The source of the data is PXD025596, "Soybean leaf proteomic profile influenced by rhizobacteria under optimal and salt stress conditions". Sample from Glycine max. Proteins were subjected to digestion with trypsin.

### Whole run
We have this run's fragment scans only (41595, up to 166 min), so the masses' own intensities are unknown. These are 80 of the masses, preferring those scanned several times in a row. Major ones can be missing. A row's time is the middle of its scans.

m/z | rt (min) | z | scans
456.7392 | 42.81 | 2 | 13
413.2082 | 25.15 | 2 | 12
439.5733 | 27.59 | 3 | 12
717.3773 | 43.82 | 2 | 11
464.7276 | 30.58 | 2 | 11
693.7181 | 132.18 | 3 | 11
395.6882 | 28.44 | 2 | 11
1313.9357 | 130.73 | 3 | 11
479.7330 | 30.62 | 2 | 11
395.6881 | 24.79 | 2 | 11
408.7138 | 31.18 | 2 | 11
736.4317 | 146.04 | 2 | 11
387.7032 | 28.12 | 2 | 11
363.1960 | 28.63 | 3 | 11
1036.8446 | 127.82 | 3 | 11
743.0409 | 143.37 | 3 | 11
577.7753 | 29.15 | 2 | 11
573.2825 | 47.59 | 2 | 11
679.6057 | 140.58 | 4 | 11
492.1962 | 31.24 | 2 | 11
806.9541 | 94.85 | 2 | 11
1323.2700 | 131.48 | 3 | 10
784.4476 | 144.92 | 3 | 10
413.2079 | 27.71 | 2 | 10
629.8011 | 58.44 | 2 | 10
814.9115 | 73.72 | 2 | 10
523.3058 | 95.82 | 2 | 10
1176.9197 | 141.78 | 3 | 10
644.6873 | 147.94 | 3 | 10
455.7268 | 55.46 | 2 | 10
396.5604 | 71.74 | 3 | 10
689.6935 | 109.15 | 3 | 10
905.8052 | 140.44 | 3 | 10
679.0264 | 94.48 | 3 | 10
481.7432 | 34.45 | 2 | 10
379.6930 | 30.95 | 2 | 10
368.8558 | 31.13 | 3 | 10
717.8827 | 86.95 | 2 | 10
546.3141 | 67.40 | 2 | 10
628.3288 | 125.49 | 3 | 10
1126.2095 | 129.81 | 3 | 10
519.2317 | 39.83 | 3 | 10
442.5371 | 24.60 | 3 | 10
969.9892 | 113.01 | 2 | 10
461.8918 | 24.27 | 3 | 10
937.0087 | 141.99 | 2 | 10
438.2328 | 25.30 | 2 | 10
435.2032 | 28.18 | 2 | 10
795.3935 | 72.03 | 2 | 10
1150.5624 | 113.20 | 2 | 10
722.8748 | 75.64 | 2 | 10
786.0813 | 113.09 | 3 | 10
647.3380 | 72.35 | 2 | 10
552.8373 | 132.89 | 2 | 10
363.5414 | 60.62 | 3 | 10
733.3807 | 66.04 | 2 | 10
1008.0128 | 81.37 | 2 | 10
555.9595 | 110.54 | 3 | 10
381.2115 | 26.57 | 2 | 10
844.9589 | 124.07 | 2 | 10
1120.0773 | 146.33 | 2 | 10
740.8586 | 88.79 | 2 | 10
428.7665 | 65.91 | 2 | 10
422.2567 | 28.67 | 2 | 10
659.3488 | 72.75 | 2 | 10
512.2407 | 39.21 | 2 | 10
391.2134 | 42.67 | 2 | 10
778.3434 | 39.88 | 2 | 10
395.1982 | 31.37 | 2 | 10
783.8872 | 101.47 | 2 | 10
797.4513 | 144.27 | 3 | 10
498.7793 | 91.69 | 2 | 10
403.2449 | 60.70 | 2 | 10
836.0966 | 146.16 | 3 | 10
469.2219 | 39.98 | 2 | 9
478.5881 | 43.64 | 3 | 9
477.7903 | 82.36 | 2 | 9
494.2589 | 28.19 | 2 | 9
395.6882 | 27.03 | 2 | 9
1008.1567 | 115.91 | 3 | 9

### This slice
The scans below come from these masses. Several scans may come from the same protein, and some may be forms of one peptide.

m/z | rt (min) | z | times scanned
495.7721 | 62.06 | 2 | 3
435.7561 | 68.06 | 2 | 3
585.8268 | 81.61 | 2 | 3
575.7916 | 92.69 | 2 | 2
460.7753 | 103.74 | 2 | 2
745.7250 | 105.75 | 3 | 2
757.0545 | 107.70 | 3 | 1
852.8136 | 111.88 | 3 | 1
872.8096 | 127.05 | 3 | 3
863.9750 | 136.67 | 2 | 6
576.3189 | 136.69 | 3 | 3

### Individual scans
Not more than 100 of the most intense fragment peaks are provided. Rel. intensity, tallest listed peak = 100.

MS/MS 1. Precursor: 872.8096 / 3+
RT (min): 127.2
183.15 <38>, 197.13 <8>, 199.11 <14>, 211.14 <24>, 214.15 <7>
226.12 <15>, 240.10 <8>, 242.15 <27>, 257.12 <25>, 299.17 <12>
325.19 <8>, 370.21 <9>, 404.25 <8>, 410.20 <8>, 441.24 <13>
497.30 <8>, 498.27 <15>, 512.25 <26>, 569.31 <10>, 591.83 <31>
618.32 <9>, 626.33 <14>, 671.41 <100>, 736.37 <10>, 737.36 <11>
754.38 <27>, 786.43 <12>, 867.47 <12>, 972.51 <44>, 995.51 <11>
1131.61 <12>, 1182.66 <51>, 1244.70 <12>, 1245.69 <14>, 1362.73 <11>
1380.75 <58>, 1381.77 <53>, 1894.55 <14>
Call: GALGQAANALQQLPTPIWDPVASGLK (99%)
Source protein: a variant or close relative of Plastid lipid-associated protein/fibrillin conserved domain-containing protein (LOC100779837, I1L2M2)
Assigned peaks:
| m/z | ion |
|---|---|
| 671.41 | y7 |
| 1380.75 | y13 |
| 1182.66 | y11 |
| 972.51 | y9 |
| 183.15 | internal LP-CO |
| 591.83 | y11²⁺ |
| 754.38 | b9 |
| 242.15 | b3 |
| 512.25 | internal PIWD |
| 257.12 | internal QQ |
| 211.14 | internal LP |
| 498.27 | b6 |
| 199.11 | internal PT |
| 441.24 | internal ALQQ |
| 867.47 | b10 |
| 299.17 | b4 |
| 786.43 | y8 |
| 1362.73 | y13-H2O |
| 995.51 | b11 |
| 737.36 | b9-NH3 |
| 569.31 | b7 |
| 736.37 | b9-H2O |
| 370.21 | internal LQQ |
| 404.25 | y4 |
| 410.20 | b5-NH3 |
| 197.13 | internal PV |
| 214.15 | a3 |

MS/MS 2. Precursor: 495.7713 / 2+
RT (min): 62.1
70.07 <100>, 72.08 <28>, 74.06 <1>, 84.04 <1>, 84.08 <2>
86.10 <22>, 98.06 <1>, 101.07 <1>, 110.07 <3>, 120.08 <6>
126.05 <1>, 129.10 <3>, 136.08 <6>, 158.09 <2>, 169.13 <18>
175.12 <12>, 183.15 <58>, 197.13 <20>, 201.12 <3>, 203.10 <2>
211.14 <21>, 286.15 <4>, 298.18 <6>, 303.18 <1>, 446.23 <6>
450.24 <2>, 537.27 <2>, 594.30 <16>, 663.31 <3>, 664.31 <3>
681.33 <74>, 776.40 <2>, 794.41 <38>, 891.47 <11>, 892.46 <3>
Call: VPLSGSFQR (99%)
Source protein: Plastid lipid-associated protein/fibrillin conserved domain-containing protein (LOC100779837, I1L2M2)
Assigned peaks:
| m/z | ion |
|---|---|
| 70.07 | P immonium |
| 681.33 | y6 |
| 183.15 | internal PL-CO |
| 794.41 | y7 |
| 72.08 | V immonium |
| 86.10 | L/I immonium |
| 211.14 | internal PL |
| 197.13 | b2 |
| 169.13 | a2 |
| 594.30 | y5 |
| 175.12 | y1 |
| 891.47 | y8 |
| 298.18 | internal PLS |
| 446.23 | y8²⁺ |
| 120.08 | F immonium |
| 286.15 | y2-NH3 |
| 201.12 | internal LS |
| 663.31 | y6-H2O |
| 664.31 | y6-NH3 |
| 776.40 | y7-H2O |
| 537.27 | y4 |
| 158.09 | y1-NH3 |
| 450.24 | y3 |
| 101.07 | Q immonium |
| 84.04 | Q-NH3 immonium |
| 303.18 | y2 |

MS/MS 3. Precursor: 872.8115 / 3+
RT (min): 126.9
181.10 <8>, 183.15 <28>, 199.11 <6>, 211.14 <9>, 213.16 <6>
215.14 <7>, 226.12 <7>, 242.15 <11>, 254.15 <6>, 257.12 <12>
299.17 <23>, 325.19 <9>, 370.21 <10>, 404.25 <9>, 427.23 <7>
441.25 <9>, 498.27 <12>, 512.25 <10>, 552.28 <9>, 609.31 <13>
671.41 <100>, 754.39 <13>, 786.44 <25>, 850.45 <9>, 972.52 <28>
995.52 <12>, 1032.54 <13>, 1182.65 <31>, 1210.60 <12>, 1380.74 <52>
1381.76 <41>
Same precursor as scan 1 and at about the same time. Recurring here: that scan's b9, b11, y4, y7, y8, y9, y11 and y13.
Call: GALGQAANALQQLPTPIWDPVASGLK (90%)
Source protein: a variant or close relative of Plastid lipid-associated protein/fibrillin conserved domain-containing protein (LOC100779837, I1L2M2)
Assigned peaks:
| m/z | ion |
|---|---|
| 671.41 | y7 |
| 1380.74 | y13 |
| 1182.65 | y11 |
| 183.15 | internal LP-CO |
| 972.52 | y9 |
| 786.44 | y8 |
| 299.17 | b4 |
| 754.39 | b9 |
| 609.31 | internal PIWDP |
| 257.12 | internal QQ |
| 995.52 | b11 |
| 498.27 | b6 |
| 242.15 | b3 |
| 512.25 | internal PIWD |
| 370.21 | internal LQQ |
| 850.45 | b10-NH3 |
| 441.25 | internal ALQQ |
| 552.28 | b7-NH3 |
| 211.14 | internal LP |
| 404.25 | y4 |
| 181.10 | internal PT-H2O |
| 427.23 | b5 |
| 199.11 | internal PT |

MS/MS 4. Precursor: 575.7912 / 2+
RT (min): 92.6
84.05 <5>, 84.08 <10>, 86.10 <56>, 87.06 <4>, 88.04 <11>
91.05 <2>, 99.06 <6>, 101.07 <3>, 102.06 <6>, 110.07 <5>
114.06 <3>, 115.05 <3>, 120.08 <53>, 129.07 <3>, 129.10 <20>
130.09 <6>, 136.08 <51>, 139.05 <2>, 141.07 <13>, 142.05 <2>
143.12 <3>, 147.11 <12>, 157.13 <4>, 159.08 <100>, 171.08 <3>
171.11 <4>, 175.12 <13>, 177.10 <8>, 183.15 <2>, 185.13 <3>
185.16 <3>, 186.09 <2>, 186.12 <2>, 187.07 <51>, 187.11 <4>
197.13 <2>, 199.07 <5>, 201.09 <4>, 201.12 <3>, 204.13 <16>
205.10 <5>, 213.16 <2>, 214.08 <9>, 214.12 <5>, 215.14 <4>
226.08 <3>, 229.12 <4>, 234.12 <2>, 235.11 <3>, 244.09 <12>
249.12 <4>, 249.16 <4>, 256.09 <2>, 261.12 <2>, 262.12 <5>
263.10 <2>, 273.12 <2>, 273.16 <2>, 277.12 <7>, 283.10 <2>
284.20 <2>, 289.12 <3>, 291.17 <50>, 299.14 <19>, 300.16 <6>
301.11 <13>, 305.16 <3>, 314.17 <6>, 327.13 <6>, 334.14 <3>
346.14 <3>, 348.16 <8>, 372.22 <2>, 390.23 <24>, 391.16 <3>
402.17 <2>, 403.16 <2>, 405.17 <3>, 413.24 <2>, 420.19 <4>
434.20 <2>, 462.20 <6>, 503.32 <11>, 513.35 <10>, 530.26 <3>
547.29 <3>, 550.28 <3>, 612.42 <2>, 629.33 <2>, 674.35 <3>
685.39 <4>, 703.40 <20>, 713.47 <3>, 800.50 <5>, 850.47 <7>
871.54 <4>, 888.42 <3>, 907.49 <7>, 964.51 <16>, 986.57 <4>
Call: DAGGFEALVSGK (99%)
Source protein: Plastid lipid-associated protein/fibrillin conserved domain-containing protein (LOC100779837, I1L2M2)
Assigned peaks:
| m/z | ion |
|---|---|
| 159.08 | a2 |
| 86.10 | L/I immonium |
| 120.08 | F immonium |
| 187.07 | b2 |
| 291.17 | y3 |
| 390.23 | y4 |
| 129.10 | y1-H2O |
| 703.40 | y7 |
| 964.51 | y10 |
| 204.13 | y2 |
| 301.11 | b4 |
| 244.09 | b3 |
| 147.11 | y1 |
| 503.32 | y5 |
| 88.04 | a1 |
| 84.08 | K-NH3 immonium |
| 177.10 | internal GF-CO |
| 348.16 | internal FEA |
| 277.12 | internal FE |
| 850.47 | y8 |
| 907.49 | y9 |
| 314.17 | internal EAL |
| 102.06 | E immonium |
| 130.09 | y1-NH3 |
| 205.10 | internal GF |
| 84.05 | E-H2O immonium |
| 262.12 | internal GGF |
| 685.39 | y7-H2O |
| 201.09 | internal EA |
| 187.11 | y2-NH3 |
| 87.06 | internal GG-CO |
| 157.13 | internal AL-CO |
| 249.12 | internal FE-CO |
| 405.17 | internal GFEA |
| 185.16 | internal LV-CO |
| 391.16 | internal GGFE |
| 185.13 | internal AL |
| 115.05 | internal GG |
| 226.08 | b3-H2O |
| 334.14 | internal GFE |
| 101.07 | internal AG-CO |
| 129.07 | internal AG |
| 273.16 | y3-H2O |
| 186.12 | y2-H2O |
| 186.09 | internal AGG |
| 413.24 | internal EALV |
| 273.12 | a4 |
| 372.22 | y4-H2O |
| 284.20 | internal ALV |
| 213.16 | internal LV |
| 283.10 | b4-H2O |

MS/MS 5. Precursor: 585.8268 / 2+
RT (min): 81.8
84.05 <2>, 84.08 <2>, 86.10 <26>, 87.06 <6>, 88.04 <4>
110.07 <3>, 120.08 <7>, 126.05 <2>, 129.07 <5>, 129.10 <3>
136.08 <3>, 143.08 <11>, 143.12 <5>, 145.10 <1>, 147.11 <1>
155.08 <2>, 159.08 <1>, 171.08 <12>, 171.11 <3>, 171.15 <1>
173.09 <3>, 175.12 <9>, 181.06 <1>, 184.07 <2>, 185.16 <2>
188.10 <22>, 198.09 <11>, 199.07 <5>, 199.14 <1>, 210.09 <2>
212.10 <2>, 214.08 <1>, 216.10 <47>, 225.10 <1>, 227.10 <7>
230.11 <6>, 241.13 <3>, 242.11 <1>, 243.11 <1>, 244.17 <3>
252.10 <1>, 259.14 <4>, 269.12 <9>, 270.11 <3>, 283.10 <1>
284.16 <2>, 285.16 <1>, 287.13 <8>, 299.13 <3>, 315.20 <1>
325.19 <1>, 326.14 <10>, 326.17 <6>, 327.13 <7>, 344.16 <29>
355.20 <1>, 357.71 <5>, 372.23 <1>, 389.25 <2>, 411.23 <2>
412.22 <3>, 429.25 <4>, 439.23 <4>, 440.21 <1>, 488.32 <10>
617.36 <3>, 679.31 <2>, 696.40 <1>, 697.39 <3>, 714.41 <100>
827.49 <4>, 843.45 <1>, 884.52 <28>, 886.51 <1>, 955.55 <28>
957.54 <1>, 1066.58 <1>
Call: NTAGIPEVLTR (99%)
Source protein: Plastid lipid-associated protein/fibrillin conserved domain-containing protein (LOC100779837, I1L2M2)
Assigned peaks:
| m/z | ion |
|---|---|
| 714.41 | y6 |
| 216.10 | b2 |
| 344.16 | b4 |
| 884.52 | y8 |
| 955.55 | y9 |
| 86.10 | L/I immonium |
| 188.10 | a2 |
| 198.09 | b2-H2O |
| 488.32 | y4 |
| 175.12 | y1 |
| 269.12 | b3-H2O |
| 287.13 | b3 |
| 327.13 | b4-NH3 |
| 227.10 | internal PE |
| 87.06 | a1 |
| 230.11 | internal TAG |
| 326.17 | internal PEV |
| 199.07 | b2-NH3 |
| 357.71 | y6²⁺ |
| 129.07 | internal AG |
| 143.12 | internal GI-CO |
| 827.49 | y7 |
| 259.14 | a3 |
| 439.23 | b5-H2O |
| 173.09 | internal TA |
| 697.39 | y6-NH3 |
| 617.36 | y5 |
| 171.11 | internal GI |
| 270.11 | b3-NH3 |
| 389.25 | y3 |
| 212.10 | internal TAG-H2O |
| 84.05 | E-H2O immonium |
| 155.08 | internal TA-H2O |
| 696.40 | y6-H2O |
| 145.10 | internal TA-CO |
| 372.23 | y3-NH3 |
| 440.21 | b5-NH3 |

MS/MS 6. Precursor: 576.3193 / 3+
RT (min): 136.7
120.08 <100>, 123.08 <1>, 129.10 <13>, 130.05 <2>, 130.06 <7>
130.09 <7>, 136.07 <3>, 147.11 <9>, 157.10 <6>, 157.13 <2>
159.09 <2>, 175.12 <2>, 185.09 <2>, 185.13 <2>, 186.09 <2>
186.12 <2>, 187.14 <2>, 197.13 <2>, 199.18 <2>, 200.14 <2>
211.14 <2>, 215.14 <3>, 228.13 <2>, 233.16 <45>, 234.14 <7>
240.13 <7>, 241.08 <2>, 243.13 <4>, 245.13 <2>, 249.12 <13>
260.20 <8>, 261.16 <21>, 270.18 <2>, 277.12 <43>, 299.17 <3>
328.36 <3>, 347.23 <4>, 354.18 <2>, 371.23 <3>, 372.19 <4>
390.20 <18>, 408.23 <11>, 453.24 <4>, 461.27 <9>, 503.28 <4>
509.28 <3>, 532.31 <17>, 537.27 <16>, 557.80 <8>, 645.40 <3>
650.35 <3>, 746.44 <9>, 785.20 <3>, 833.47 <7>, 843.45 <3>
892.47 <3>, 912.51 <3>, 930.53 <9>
Call: FIFEIFPSTLANLSK (99%)
Source protein: Plastid lipid-associated protein/fibrillin conserved domain-containing protein (LOC100779837, I1L2M2)
Assigned peaks:
| m/z | ion |
|---|---|
| 120.08 | F immonium |
| 233.16 | a2 |
| 277.12 | internal FE |
| 261.16 | b2 |
| 390.20 | internal IFE |
| 532.31 | y5 |
| 537.27 | b4 |
| 249.12 | internal FE-CO |
| 129.10 | y1-H2O |
| 408.23 | b3 |
| 461.27 | y4 |
| 930.53 | y9 |
| 147.11 | y1 |
| 746.44 | y7 |
| 130.09 | y1-NH3 |
| 833.47 | y8 |
| 234.14 | y2 |
| 157.10 | internal PS-CO |
| 243.13 | internal EI |
| 372.19 | internal IFE-H2O |
| 347.23 | y3 |
| 503.28 | internal IFEI |
| 299.17 | internal LAN |
| 912.51 | y9-H2O |
| 645.40 | y6 |
| 215.14 | internal TL |
| 650.35 | b5 |
| 509.28 | a4 |
| 187.14 | internal TL-CO |
| 157.13 | internal LA-CO |
| 228.13 | internal NL |
| 186.09 | internal AN |
| 185.09 | internal PS |
| 185.13 | internal LA |
| 197.13 | internal TL-H2O |
| 245.13 | internal FP |
| 200.14 | internal NL-CO |

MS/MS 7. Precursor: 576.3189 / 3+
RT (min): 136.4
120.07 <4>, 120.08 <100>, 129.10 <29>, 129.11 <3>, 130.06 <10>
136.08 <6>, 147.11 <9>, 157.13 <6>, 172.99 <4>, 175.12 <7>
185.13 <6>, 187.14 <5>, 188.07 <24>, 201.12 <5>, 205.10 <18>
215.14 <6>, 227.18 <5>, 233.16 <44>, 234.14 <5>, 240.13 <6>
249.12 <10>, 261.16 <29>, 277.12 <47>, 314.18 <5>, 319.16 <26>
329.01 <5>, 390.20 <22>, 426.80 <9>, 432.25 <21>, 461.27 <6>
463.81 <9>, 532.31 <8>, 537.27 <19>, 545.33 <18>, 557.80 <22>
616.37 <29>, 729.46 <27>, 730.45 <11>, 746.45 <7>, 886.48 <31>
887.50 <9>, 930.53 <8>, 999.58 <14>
The same precursor as scan 6 and at about the same time. Recurring here: scan 6's b2, b4, y1, y2, y4, y5, y7 and y9.
Call: FIFEIFPSTLANLSK (99%)
Source protein: Plastid lipid-associated protein/fibrillin conserved domain-containing protein (LOC100779837, I1L2M2)
Assigned peaks:
| m/z | ion |
|---|---|
| 120.08 | F immonium |
| 233.16 | a2 |
| 261.16 | b2 |
| 129.10 | y1-H2O |
| 390.20 | internal IFE |
| 537.27 | b4 |
| 147.11 | y1 |
| 930.53 | y9 |
| 532.31 | y5 |
| 746.45 | y7 |
| 461.27 | y4 |
| 234.14 | y2 |
Apparently also in the isolation window: KTILSVEDIIALIGDK (3+), giving y3 319.16, y4 432.25, y5 545.33, y6 616.37, y7 729.46

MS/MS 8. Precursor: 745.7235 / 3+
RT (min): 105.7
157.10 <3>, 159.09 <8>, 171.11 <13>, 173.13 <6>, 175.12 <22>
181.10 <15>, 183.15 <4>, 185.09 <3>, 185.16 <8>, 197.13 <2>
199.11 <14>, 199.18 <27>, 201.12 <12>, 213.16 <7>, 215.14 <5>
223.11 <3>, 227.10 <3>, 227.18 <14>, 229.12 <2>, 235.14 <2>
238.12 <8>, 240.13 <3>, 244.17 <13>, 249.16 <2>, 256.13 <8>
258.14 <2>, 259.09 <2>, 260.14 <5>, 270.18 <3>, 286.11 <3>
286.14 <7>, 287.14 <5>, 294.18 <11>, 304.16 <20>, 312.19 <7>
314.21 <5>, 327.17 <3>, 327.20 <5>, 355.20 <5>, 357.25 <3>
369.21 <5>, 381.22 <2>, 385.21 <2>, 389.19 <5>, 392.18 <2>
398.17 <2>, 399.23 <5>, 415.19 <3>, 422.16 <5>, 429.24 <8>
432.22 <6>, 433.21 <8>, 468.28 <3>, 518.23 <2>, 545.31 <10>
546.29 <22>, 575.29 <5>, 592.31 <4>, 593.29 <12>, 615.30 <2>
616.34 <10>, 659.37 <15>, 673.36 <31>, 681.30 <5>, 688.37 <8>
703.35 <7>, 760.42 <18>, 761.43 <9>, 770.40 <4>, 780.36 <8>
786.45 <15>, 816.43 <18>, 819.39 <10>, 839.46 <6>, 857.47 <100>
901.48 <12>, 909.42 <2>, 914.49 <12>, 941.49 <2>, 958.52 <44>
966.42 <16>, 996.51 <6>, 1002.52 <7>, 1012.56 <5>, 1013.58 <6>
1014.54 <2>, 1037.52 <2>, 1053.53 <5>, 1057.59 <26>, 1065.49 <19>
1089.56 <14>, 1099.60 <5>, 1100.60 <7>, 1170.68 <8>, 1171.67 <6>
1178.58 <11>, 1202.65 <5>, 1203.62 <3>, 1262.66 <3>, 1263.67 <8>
Call: MKEEYVEGVLVTPTIIEER (99%)
Source protein: a variant or close relative of Plastid lipid-associated protein/fibrillin conserved domain-containing protein (LOC100779837, I1L2M2)
Assigned peaks:
| m/z | ion |
|---|---|
| 857.47 | y7 |
| 958.52 | y8 |
| 199.18 | internal II-CO |
| 1057.59 | y9 |
| 175.12 | y1 |
| 546.29 | y4 |
| 304.16 | y2 |
| 1065.49 | b9 |
| 760.42 | y6 |
| 966.42 | b8 |
| 659.37 | y5 |
| 181.10 | internal TP-H2O |
| 199.11 | internal TP |
| 227.18 | internal II |
| 171.11 | internal TP-CO |
| 201.12 | internal VT |
| 294.18 | internal PTI-H2O |
| 1178.58 | b10 |
| 780.36 | b6 |
| 1170.68 | y10 |
| 185.16 | internal VL-CO |
| 433.21 | y3 |
| 429.24 | y7²⁺ |
| 312.19 | internal PTI |
| 286.14 | internal VEG |
| 213.16 | internal VL |
| 839.46 | y7-H2O |
| 173.13 | internal VT-CO |
| 314.21 | internal LVT |
| 389.19 | b3 |
| 260.14 | b2 |
| 422.16 | internal EEY |
| 681.30 | b5 |
| 215.14 | internal TI |
| 399.23 | internal EGVL |
| 287.14 | y2-NH3 |
| 415.19 | y3-H2O |
| 240.13 | internal KE-H2O |
| 157.10 | internal GV |
| 270.18 | internal GVL |
| 229.12 | internal VE |
| 259.09 | internal EE |
| 197.13 | internal TI-H2O |
| 385.21 | internal VEGV |
| 392.18 | internal EYV |
| 518.23 | b4 |
| 258.14 | internal KE |
| 909.42 | b7 |
| 941.49 | y8-NH3 |

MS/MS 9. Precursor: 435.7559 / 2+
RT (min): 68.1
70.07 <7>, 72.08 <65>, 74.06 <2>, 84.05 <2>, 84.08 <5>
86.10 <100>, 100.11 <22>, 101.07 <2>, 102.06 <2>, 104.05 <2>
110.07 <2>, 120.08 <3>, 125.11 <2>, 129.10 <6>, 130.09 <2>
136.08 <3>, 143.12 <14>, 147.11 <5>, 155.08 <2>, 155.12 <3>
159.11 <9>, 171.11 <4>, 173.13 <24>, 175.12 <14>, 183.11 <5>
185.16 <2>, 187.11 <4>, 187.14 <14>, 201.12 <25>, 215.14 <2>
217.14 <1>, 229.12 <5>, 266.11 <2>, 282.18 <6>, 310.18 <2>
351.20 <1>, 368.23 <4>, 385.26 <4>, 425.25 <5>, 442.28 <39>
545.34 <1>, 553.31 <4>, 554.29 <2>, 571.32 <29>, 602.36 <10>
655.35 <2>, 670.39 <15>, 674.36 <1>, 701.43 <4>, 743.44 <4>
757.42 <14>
Call: LSVEGPLR (99%)
Source protein: Plastid lipid-associated protein/fibrillin conserved domain-containing protein (LOC100779837, I1L2M2)
Assigned peaks:
| m/z | ion |
|---|---|
| 86.10 | L/I immonium |
| 72.08 | V immonium |
| 442.28 | y4 |
| 571.32 | y5 |
| 201.12 | b2 |
| 173.13 | a2 |
| 670.39 | y6 |
| 757.42 | y7 |
| 175.12 | y1 |
| 159.11 | internal SV-CO |
| 70.07 | P immonium |
| 282.18 | b3-H2O |
| 229.12 | internal VE |
| 183.11 | b2-H2O |
| 425.25 | y4-NH3 |
| 187.11 | internal SV |
| 368.23 | y3-NH3 |
| 385.26 | y3 |
| 553.31 | y5-H2O |
| 554.29 | y5-NH3 |
| 102.06 | E immonium |
| 155.08 | internal GP |
| 84.05 | E-H2O immonium |

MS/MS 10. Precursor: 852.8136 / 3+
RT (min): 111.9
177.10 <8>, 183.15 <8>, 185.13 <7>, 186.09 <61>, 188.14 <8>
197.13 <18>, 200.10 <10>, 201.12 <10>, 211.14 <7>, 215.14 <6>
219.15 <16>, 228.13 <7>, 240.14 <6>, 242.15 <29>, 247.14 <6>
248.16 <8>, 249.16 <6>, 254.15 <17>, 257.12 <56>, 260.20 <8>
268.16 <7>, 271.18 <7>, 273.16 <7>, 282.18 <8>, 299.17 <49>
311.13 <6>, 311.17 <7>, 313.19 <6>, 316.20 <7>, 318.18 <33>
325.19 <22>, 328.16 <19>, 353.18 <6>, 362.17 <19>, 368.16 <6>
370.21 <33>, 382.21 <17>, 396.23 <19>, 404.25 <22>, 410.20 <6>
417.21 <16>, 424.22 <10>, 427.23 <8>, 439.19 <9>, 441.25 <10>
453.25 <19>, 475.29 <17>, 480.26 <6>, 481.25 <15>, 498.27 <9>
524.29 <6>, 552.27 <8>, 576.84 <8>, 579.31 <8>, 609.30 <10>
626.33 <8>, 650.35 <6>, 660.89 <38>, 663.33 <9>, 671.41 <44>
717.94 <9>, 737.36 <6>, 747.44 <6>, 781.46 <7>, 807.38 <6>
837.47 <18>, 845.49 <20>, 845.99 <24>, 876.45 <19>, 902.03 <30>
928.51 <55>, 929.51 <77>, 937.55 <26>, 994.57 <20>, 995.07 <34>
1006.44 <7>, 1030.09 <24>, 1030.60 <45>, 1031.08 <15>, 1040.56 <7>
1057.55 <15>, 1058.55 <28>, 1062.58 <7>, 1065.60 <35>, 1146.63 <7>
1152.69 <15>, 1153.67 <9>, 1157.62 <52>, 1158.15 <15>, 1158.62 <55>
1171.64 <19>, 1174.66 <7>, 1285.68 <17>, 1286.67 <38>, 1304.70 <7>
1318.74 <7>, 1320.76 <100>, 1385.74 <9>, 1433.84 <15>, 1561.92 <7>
Call: GALGQAANALQQLPAPIRDPVASGLK (99%)
Source protein: Plastid lipid-associated protein/fibrillin conserved domain-containing protein (LOC100779837, I1L2M2)
Assigned peaks:
| m/z | ion |
|---|---|
| 1320.76 | y13 |
| 257.12 | internal GQA |
| 299.17 | b4 |
| 1030.60 | y20²⁺ 13C |
| 671.41 | y7 |
| 660.89 | y13²⁺ |
| 1065.60 | y21²⁺ |
| 370.21 | internal LQQ |
| 902.03 | y17²⁺ |
| 242.15 | b3 |
| 937.55 | y18²⁺ |
| 1030.09 | y20²⁺ |
| 845.99 | y16²⁺ 13C |
| 404.25 | y4 |
| 994.57 | y19²⁺ |
| 845.49 | y16²⁺ |
| 328.16 | internal GQAA |
| 475.29 | y5 |
| 1152.69 | y11 |
| 1433.84 | y14 |
| 1158.15 | y23²⁺ |
| 481.25 | b6-NH3 |
| 441.25 | internal ALQQ |
| 498.27 | b6 |
| 552.27 | b7-NH3 |
| 260.20 | y2 |
| 427.23 | b5 |
| 576.84 | y11²⁺ |
| 282.18 | internal LPA |
| 1561.92 | y15 |
| 781.46 | y15²⁺ |
| 268.16 | internal PVA |
| 271.18 | a4 |
| 410.20 | b5-NH3 |
| 313.19 | internal ALQ |
| 480.26 | b6-H2O |
| 737.36 | b9-NH3 |

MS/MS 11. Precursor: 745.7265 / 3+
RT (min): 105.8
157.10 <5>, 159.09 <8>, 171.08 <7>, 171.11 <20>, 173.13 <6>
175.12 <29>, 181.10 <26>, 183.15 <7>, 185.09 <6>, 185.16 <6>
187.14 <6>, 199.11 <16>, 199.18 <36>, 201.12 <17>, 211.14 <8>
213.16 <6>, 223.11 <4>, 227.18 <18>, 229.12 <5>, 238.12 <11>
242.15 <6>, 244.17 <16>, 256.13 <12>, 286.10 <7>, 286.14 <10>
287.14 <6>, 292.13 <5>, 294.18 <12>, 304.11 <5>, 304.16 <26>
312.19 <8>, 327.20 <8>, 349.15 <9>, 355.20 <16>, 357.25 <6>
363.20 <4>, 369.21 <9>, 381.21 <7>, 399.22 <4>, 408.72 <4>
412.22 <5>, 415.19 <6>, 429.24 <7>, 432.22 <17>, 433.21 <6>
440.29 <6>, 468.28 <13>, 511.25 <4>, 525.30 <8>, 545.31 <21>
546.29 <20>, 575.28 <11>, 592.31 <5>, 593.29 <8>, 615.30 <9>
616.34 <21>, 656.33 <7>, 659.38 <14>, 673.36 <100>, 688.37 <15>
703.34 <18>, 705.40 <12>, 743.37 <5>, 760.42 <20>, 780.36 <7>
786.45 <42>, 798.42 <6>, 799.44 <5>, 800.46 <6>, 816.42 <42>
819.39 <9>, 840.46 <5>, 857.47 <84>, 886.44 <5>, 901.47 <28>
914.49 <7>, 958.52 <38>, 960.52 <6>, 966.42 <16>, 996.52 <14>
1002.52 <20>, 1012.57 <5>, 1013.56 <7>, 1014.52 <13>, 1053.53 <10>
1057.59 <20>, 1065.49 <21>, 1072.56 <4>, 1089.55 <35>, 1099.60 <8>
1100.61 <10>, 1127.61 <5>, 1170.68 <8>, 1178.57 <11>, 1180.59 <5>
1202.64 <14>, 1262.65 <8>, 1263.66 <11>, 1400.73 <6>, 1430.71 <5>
The same precursor as scan 8 and at about the same time. Recurring here: that scan's y4, y5, y6, y7, y7²⁺, y8, y9 and y10.
Call: MKEEYVEGVLVTPTIIEER (99%)
Source protein: a variant or close relative of Plastid lipid-associated protein/fibrillin conserved domain-containing protein (LOC100779837, I1L2M2)
Assigned peaks:
| m/z | ion |
|---|---|
| 857.47 | y7 |
| 958.52 | y8 |
| 175.12 | y1 |
| 304.16 | y2 |
| 1065.49 | b9 |
| 1057.59 | y9 |
| 546.29 | y4 |
| 760.42 | y6 |
| 966.42 | b8 |
| 659.38 | y5 |
| 294.18 | internal PTI-H2O |
| 1178.57 | b10 |
| 286.14 | internal VEG |
| 1170.68 | y10 |
| 312.19 | internal PTI |
| 780.36 | b6 |
| 429.24 | y7²⁺ |
| 415.19 | y3-H2O |
| 287.14 | y2-NH3 |
| 399.22 | internal EGVL |

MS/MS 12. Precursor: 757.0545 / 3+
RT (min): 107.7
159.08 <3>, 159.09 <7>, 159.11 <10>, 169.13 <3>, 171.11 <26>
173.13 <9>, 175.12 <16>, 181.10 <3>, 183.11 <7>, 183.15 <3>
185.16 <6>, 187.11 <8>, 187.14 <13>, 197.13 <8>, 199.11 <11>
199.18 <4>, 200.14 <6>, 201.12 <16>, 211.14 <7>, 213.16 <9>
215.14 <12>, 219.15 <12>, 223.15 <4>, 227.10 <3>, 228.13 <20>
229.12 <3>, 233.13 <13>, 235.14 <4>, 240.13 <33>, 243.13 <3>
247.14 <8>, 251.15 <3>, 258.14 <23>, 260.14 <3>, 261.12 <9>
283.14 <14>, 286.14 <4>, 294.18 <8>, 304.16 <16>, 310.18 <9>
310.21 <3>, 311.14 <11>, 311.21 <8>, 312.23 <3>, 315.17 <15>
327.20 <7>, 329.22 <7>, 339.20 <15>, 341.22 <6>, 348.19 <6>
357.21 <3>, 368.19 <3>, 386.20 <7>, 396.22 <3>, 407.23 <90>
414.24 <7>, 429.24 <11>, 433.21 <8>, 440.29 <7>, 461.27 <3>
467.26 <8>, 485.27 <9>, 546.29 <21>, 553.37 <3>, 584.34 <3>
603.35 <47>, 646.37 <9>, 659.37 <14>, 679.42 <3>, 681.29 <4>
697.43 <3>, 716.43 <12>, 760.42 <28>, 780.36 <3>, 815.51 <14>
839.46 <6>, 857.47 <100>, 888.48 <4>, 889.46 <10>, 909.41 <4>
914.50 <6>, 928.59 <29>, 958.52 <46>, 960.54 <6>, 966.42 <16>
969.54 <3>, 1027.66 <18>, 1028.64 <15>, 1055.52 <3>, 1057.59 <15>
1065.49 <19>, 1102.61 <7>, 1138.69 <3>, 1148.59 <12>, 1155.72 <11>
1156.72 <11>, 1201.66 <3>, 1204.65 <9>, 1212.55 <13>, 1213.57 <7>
Call: MKEEYVEGVFVTPTIIEER (99%)
Source protein: Plastid lipid-associated protein/fibrillin conserved domain-containing protein (LOC100779837, I1L2M2)
Assigned peaks:
| m/z | ion |
|---|---|
| 857.47 | y7 |
| 958.52 | y8 |
| 760.42 | y6 |
| 546.29 | y4 |
| 1065.49 | b9 |
| 966.42 | b8 |
| 175.12 | y1 |
| 304.16 | y2 |
| 1057.59 | y9 |
| 659.37 | y5 |
| 1212.55 | b10 |
| 429.24 | y7²⁺ |
| 1204.65 | y10 |
| 433.21 | y3 |
| 348.19 | internal FVT |
| 839.46 | y7-H2O |
| 681.29 | b5 |
| 286.14 | internal VEG |
| 780.36 | b6 |
| 260.14 | b2 |

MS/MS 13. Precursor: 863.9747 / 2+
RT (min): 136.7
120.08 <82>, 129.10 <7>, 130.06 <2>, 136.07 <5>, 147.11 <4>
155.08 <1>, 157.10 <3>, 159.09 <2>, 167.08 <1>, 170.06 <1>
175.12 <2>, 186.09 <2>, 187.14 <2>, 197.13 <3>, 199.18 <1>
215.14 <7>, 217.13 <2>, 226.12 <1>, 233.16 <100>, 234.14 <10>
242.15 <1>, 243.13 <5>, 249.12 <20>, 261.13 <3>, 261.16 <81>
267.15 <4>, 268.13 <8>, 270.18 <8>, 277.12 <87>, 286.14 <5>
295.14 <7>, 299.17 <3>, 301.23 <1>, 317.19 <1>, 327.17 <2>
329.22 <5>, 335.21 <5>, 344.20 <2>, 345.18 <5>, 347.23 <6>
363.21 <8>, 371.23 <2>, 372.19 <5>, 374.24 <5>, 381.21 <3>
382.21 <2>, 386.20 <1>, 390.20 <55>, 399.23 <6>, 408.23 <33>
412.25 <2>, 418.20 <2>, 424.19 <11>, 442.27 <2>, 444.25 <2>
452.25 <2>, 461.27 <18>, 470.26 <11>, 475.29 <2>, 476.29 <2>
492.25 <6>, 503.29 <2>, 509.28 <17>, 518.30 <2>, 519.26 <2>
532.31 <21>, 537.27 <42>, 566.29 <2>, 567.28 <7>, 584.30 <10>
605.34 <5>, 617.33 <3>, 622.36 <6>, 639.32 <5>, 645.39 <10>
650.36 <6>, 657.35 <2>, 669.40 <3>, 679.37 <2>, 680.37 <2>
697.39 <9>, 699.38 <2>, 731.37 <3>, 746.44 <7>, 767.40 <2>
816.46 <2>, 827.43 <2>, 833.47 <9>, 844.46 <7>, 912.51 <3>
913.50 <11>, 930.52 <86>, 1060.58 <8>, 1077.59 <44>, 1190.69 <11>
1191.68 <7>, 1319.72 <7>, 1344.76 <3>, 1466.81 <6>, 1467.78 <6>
Same neutral mass as scan 7, at another charge and at about the same time. The peaks in common include that scan's b2, b4, y1, y2, y4, y5, y7 and y9.
Call: FIFEIFPSTLANLSK (99%)
Source protein: Plastid lipid-associated protein/fibrillin conserved domain-containing protein (LOC100779837, I1L2M2)
Assigned peaks:
| m/z | ion |
|---|---|
| 233.16 | a2 |
| 277.12 | internal FE |
| 930.52 | y9 |
| 120.08 | F immonium |
| 261.16 | b2 |
| 390.20 | internal IFE |
| 1077.59 | y10 |
| 537.27 | b4 |
| 408.23 | b3 |
| 532.31 | y5 |
| 249.12 | internal FE-CO |
| 461.27 | y4 |
| 509.28 | a4 |
| 913.50 | y9-NH3 |
| 470.26 | internal PSTLA |
| 584.30 | internal PSTLAN |
| 645.39 | y6 |
| 234.14 | y2 |
| 833.47 | y8 |
| 268.13 | internal PST-H2O |
| 1319.72 | y12 |
| 129.10 | y1-H2O |
| 746.44 | y7 |
| 215.14 | internal TL |
| 399.23 | internal PSTL |
| 650.36 | b5 |
| 347.23 | y3 |
| 622.36 | a5 |
| 243.13 | internal EI |
| 372.19 | internal IFE-H2O |
| 286.14 | internal PST |
| 329.22 | y3-H2O |
| 147.11 | y1 |
| 912.51 | y9-H2O |
| 299.17 | internal LAN |
| 197.13 | internal TL-H2O |
| 503.29 | internal IFEI |
| 444.25 | y4-NH3 |
| 519.26 | b4-H2O |
| 186.09 | internal AN |
| 187.14 | internal TL-CO |
| 412.25 | internal LANL |
| 386.20 | internal ANLS |

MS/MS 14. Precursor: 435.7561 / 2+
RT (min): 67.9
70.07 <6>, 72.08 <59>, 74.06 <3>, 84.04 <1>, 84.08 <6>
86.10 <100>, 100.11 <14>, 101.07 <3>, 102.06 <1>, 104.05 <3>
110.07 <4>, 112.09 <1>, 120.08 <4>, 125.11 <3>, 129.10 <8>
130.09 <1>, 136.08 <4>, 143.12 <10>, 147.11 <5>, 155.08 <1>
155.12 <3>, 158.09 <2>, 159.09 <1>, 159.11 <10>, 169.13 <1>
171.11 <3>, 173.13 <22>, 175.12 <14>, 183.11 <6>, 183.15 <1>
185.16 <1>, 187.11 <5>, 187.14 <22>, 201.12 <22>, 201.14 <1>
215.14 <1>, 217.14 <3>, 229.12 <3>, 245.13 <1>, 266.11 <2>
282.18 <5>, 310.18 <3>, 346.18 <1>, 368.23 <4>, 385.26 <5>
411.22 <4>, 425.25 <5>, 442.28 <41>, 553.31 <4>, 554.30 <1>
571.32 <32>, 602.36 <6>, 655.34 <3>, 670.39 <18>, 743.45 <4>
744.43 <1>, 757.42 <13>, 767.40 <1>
The same precursor as scan 9 and at about the same time. Recurring here: that scan's b2, y1, y3, y4, y5, y6 and y7.
Call: LSVEGPLR (99%)
Source protein: Plastid lipid-associated protein/fibrillin conserved domain-containing protein (LOC100779837, I1L2M2)
Assigned peaks:
| m/z | ion |
|---|---|
| 86.10 | L/I immonium |
| 72.08 | V immonium |
| 442.28 | y4 |
| 571.32 | y5 |
| 173.13 | a2 |
| 201.12 | b2 |
| 670.39 | y6 |
| 175.12 | y1 |
| 757.42 | y7 |
| 159.11 | internal SV-CO |
| 70.07 | P immonium |
| 183.11 | b2-H2O |
| 282.18 | b3-H2O |
| 385.26 | y3 |
| 425.25 | y4-NH3 |
| 187.11 | internal SV |
| 368.23 | y3-NH3 |
| 553.31 | y5-H2O |
| 411.22 | b4-H2O |
| 229.12 | internal VE |
| 158.09 | y1-NH3 |
| 102.06 | E immonium |
| 112.09 | R-NH3 immonium |
| 155.08 | internal GP |
| 84.04 | E-H2O immonium |

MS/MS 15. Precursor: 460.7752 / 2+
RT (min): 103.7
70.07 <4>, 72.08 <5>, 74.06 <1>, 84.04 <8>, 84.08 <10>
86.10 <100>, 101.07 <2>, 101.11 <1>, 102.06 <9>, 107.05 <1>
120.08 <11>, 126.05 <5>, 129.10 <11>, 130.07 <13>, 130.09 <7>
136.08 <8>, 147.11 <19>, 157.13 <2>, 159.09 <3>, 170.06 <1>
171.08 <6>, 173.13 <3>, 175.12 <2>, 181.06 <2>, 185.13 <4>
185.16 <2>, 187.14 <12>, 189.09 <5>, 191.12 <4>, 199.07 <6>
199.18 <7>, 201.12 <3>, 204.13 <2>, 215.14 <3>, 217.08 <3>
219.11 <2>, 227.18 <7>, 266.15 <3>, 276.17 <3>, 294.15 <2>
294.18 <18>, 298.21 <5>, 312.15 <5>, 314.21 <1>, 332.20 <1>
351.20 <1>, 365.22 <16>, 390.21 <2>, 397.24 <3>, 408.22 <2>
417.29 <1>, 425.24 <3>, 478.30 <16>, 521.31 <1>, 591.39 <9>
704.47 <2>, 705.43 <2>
Call: ESLLLAFK (99%)
Source protein: Plastid lipid-associated protein/fibrillin conserved domain-containing protein (LOC100779837, I1L2M2)
Assigned peaks:
| m/z | ion |
|---|---|
| 86.10 | L/I immonium |
| 147.11 | y1 |
| 294.18 | y2 |
| 365.22 | y3 |
| 478.30 | y4 |
| 129.10 | y1-H2O |
| 120.08 | F immonium |
| 84.08 | K-NH3 immonium |
| 102.06 | a1 |
| 591.39 | y5 |
| 84.04 | E-H2O immonium |
| 130.09 | y1-NH3 |
| 227.18 | internal LL |
| 199.18 | internal LL-CO |
| 199.07 | b2-H2O |
| 189.09 | a2 |
| 298.21 | internal LLA |
| 312.15 | b3-H2O |
| 185.13 | internal LA |
| 191.12 | internal AF-CO |
| 173.13 | internal SL-CO |
| 425.24 | b4-H2O |
| 276.17 | y2-H2O |
| 201.12 | internal SL |
| 217.08 | b2 |
| 704.47 | y6 |
| 157.13 | internal LA-CO |
| 219.11 | internal AF |
| 314.21 | internal SLL |
| 332.20 | internal LAF |
| 101.11 | K immonium |

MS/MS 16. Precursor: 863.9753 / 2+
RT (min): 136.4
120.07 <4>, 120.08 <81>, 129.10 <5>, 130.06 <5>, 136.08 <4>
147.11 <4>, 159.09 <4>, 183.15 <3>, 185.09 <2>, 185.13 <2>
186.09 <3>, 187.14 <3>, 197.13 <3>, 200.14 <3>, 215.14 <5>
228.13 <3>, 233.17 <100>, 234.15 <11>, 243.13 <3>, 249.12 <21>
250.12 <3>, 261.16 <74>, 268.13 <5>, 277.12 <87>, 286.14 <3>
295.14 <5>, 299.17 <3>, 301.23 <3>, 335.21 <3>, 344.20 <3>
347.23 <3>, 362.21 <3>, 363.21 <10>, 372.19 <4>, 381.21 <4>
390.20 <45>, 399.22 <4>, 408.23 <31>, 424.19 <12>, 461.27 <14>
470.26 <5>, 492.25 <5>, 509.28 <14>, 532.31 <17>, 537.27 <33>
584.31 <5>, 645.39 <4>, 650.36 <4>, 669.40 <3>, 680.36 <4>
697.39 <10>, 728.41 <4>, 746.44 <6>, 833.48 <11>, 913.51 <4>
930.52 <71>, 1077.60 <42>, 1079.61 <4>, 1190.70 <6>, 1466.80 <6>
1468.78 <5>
Same neutral mass as scan 6, in a different charge state and at about the same time. Recurring here: that scan's y2, y3, y4, y5, y6, y7, y8 and y9.
Call: FIFEIFPSTLANLSK (99%)
Source protein: Plastid lipid-associated protein/fibrillin conserved domain-containing protein (LOC100779837, I1L2M2)
Assigned peaks:
| m/z | ion |
|---|---|
| 233.17 | a2 |
| 277.12 | internal FE |
| 120.08 | F immonium |
| 261.16 | b2 |
| 930.52 | y9 |
| 390.20 | internal IFE |
| 1077.60 | y10 |
| 537.27 | b4 |
| 408.23 | b3 |
| 249.12 | internal FE-CO |
| 532.31 | y5 |
| 461.27 | y4 |
| 509.28 | a4 |
| 234.15 | y2 |
| 833.48 | y8 |
| 1466.80 | y13 |
| 1190.70 | y11 |
| 746.44 | y7 |
| 584.31 | internal PSTLAN |
| 215.14 | internal TL |
| 268.13 | internal PST-H2O |
| 129.10 | y1-H2O |
| 470.26 | internal PSTLA |
| 645.39 | y6 |
| 650.36 | b5 |
| 399.22 | internal PSTL |
| 372.19 | internal IFE-H2O |
| 913.51 | y9-NH3 |
| 147.11 | y1 |
| 286.14 | internal PST |
| 299.17 | internal LAN |
| 347.23 | y3 |
| 187.14 | internal TL-CO |
| 228.13 | internal NL |
| 243.13 | internal EI |
| 197.13 | internal TL-H2O |
| 200.14 | internal NL-CO |
| 186.09 | internal AN |
| 185.09 | internal PS |
| 185.13 | internal LA |

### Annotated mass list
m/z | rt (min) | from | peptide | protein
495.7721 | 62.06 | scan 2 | VPLSGSFQR | Plastid lipid-associated protein/fibrillin conserved domain-containing protein (I1L2M2)
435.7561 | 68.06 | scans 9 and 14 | LSVEGPLR | Plastid lipid-associated protein/fibrillin conserved domain-containing protein (I1L2M2)
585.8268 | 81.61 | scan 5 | NTAGIPEVLTR | Plastid lipid-associated protein/fibrillin conserved domain-containing protein (I1L2M2)
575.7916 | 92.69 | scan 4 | DAGGFEALVSGK | Plastid lipid-associated protein/fibrillin conserved domain-containing protein (I1L2M2)
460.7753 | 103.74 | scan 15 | ESLLLAFK | Plastid lipid-associated protein/fibrillin conserved domain-containing protein (I1L2M2)
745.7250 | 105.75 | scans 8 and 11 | MKEEYVEGVLVTPTIIEER | a variant or close relative of Plastid lipid-associated protein/fibrillin conserved domain-containing protein (I1L2M2)
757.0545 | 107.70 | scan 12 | MKEEYVEGVFVTPTIIEER | Plastid lipid-associated protein/fibrillin conserved domain-containing protein (I1L2M2)
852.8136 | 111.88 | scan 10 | GALGQAANALQQLPAPIRDPVASGLK | Plastid lipid-associated protein/fibrillin conserved domain-containing protein (I1L2M2)
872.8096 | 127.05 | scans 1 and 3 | GALGQAANALQQLPTPIWDPVASGLK | a variant or close relative of Plastid lipid-associated protein/fibrillin conserved domain-containing protein (I1L2M2)
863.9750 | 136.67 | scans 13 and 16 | FIFEIFPSTLANLSK | Plastid lipid-associated protein/fibrillin conserved domain-containing protein (I1L2M2)
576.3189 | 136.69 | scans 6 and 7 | FIFEIFPSTLANLSK | Plastid lipid-associated protein/fibrillin conserved domain-containing protein (I1L2M2)

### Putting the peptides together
- Scans 1, 2, 3, 4, 5, 6, 7, 8, 9, 10, 11, 12, 13, 14, 15 and 16: 10 peptides of Plastid lipid-associated protein/fibrillin conserved domain-containing protein (LOC100779837, I1L2M2) or of its close relatives.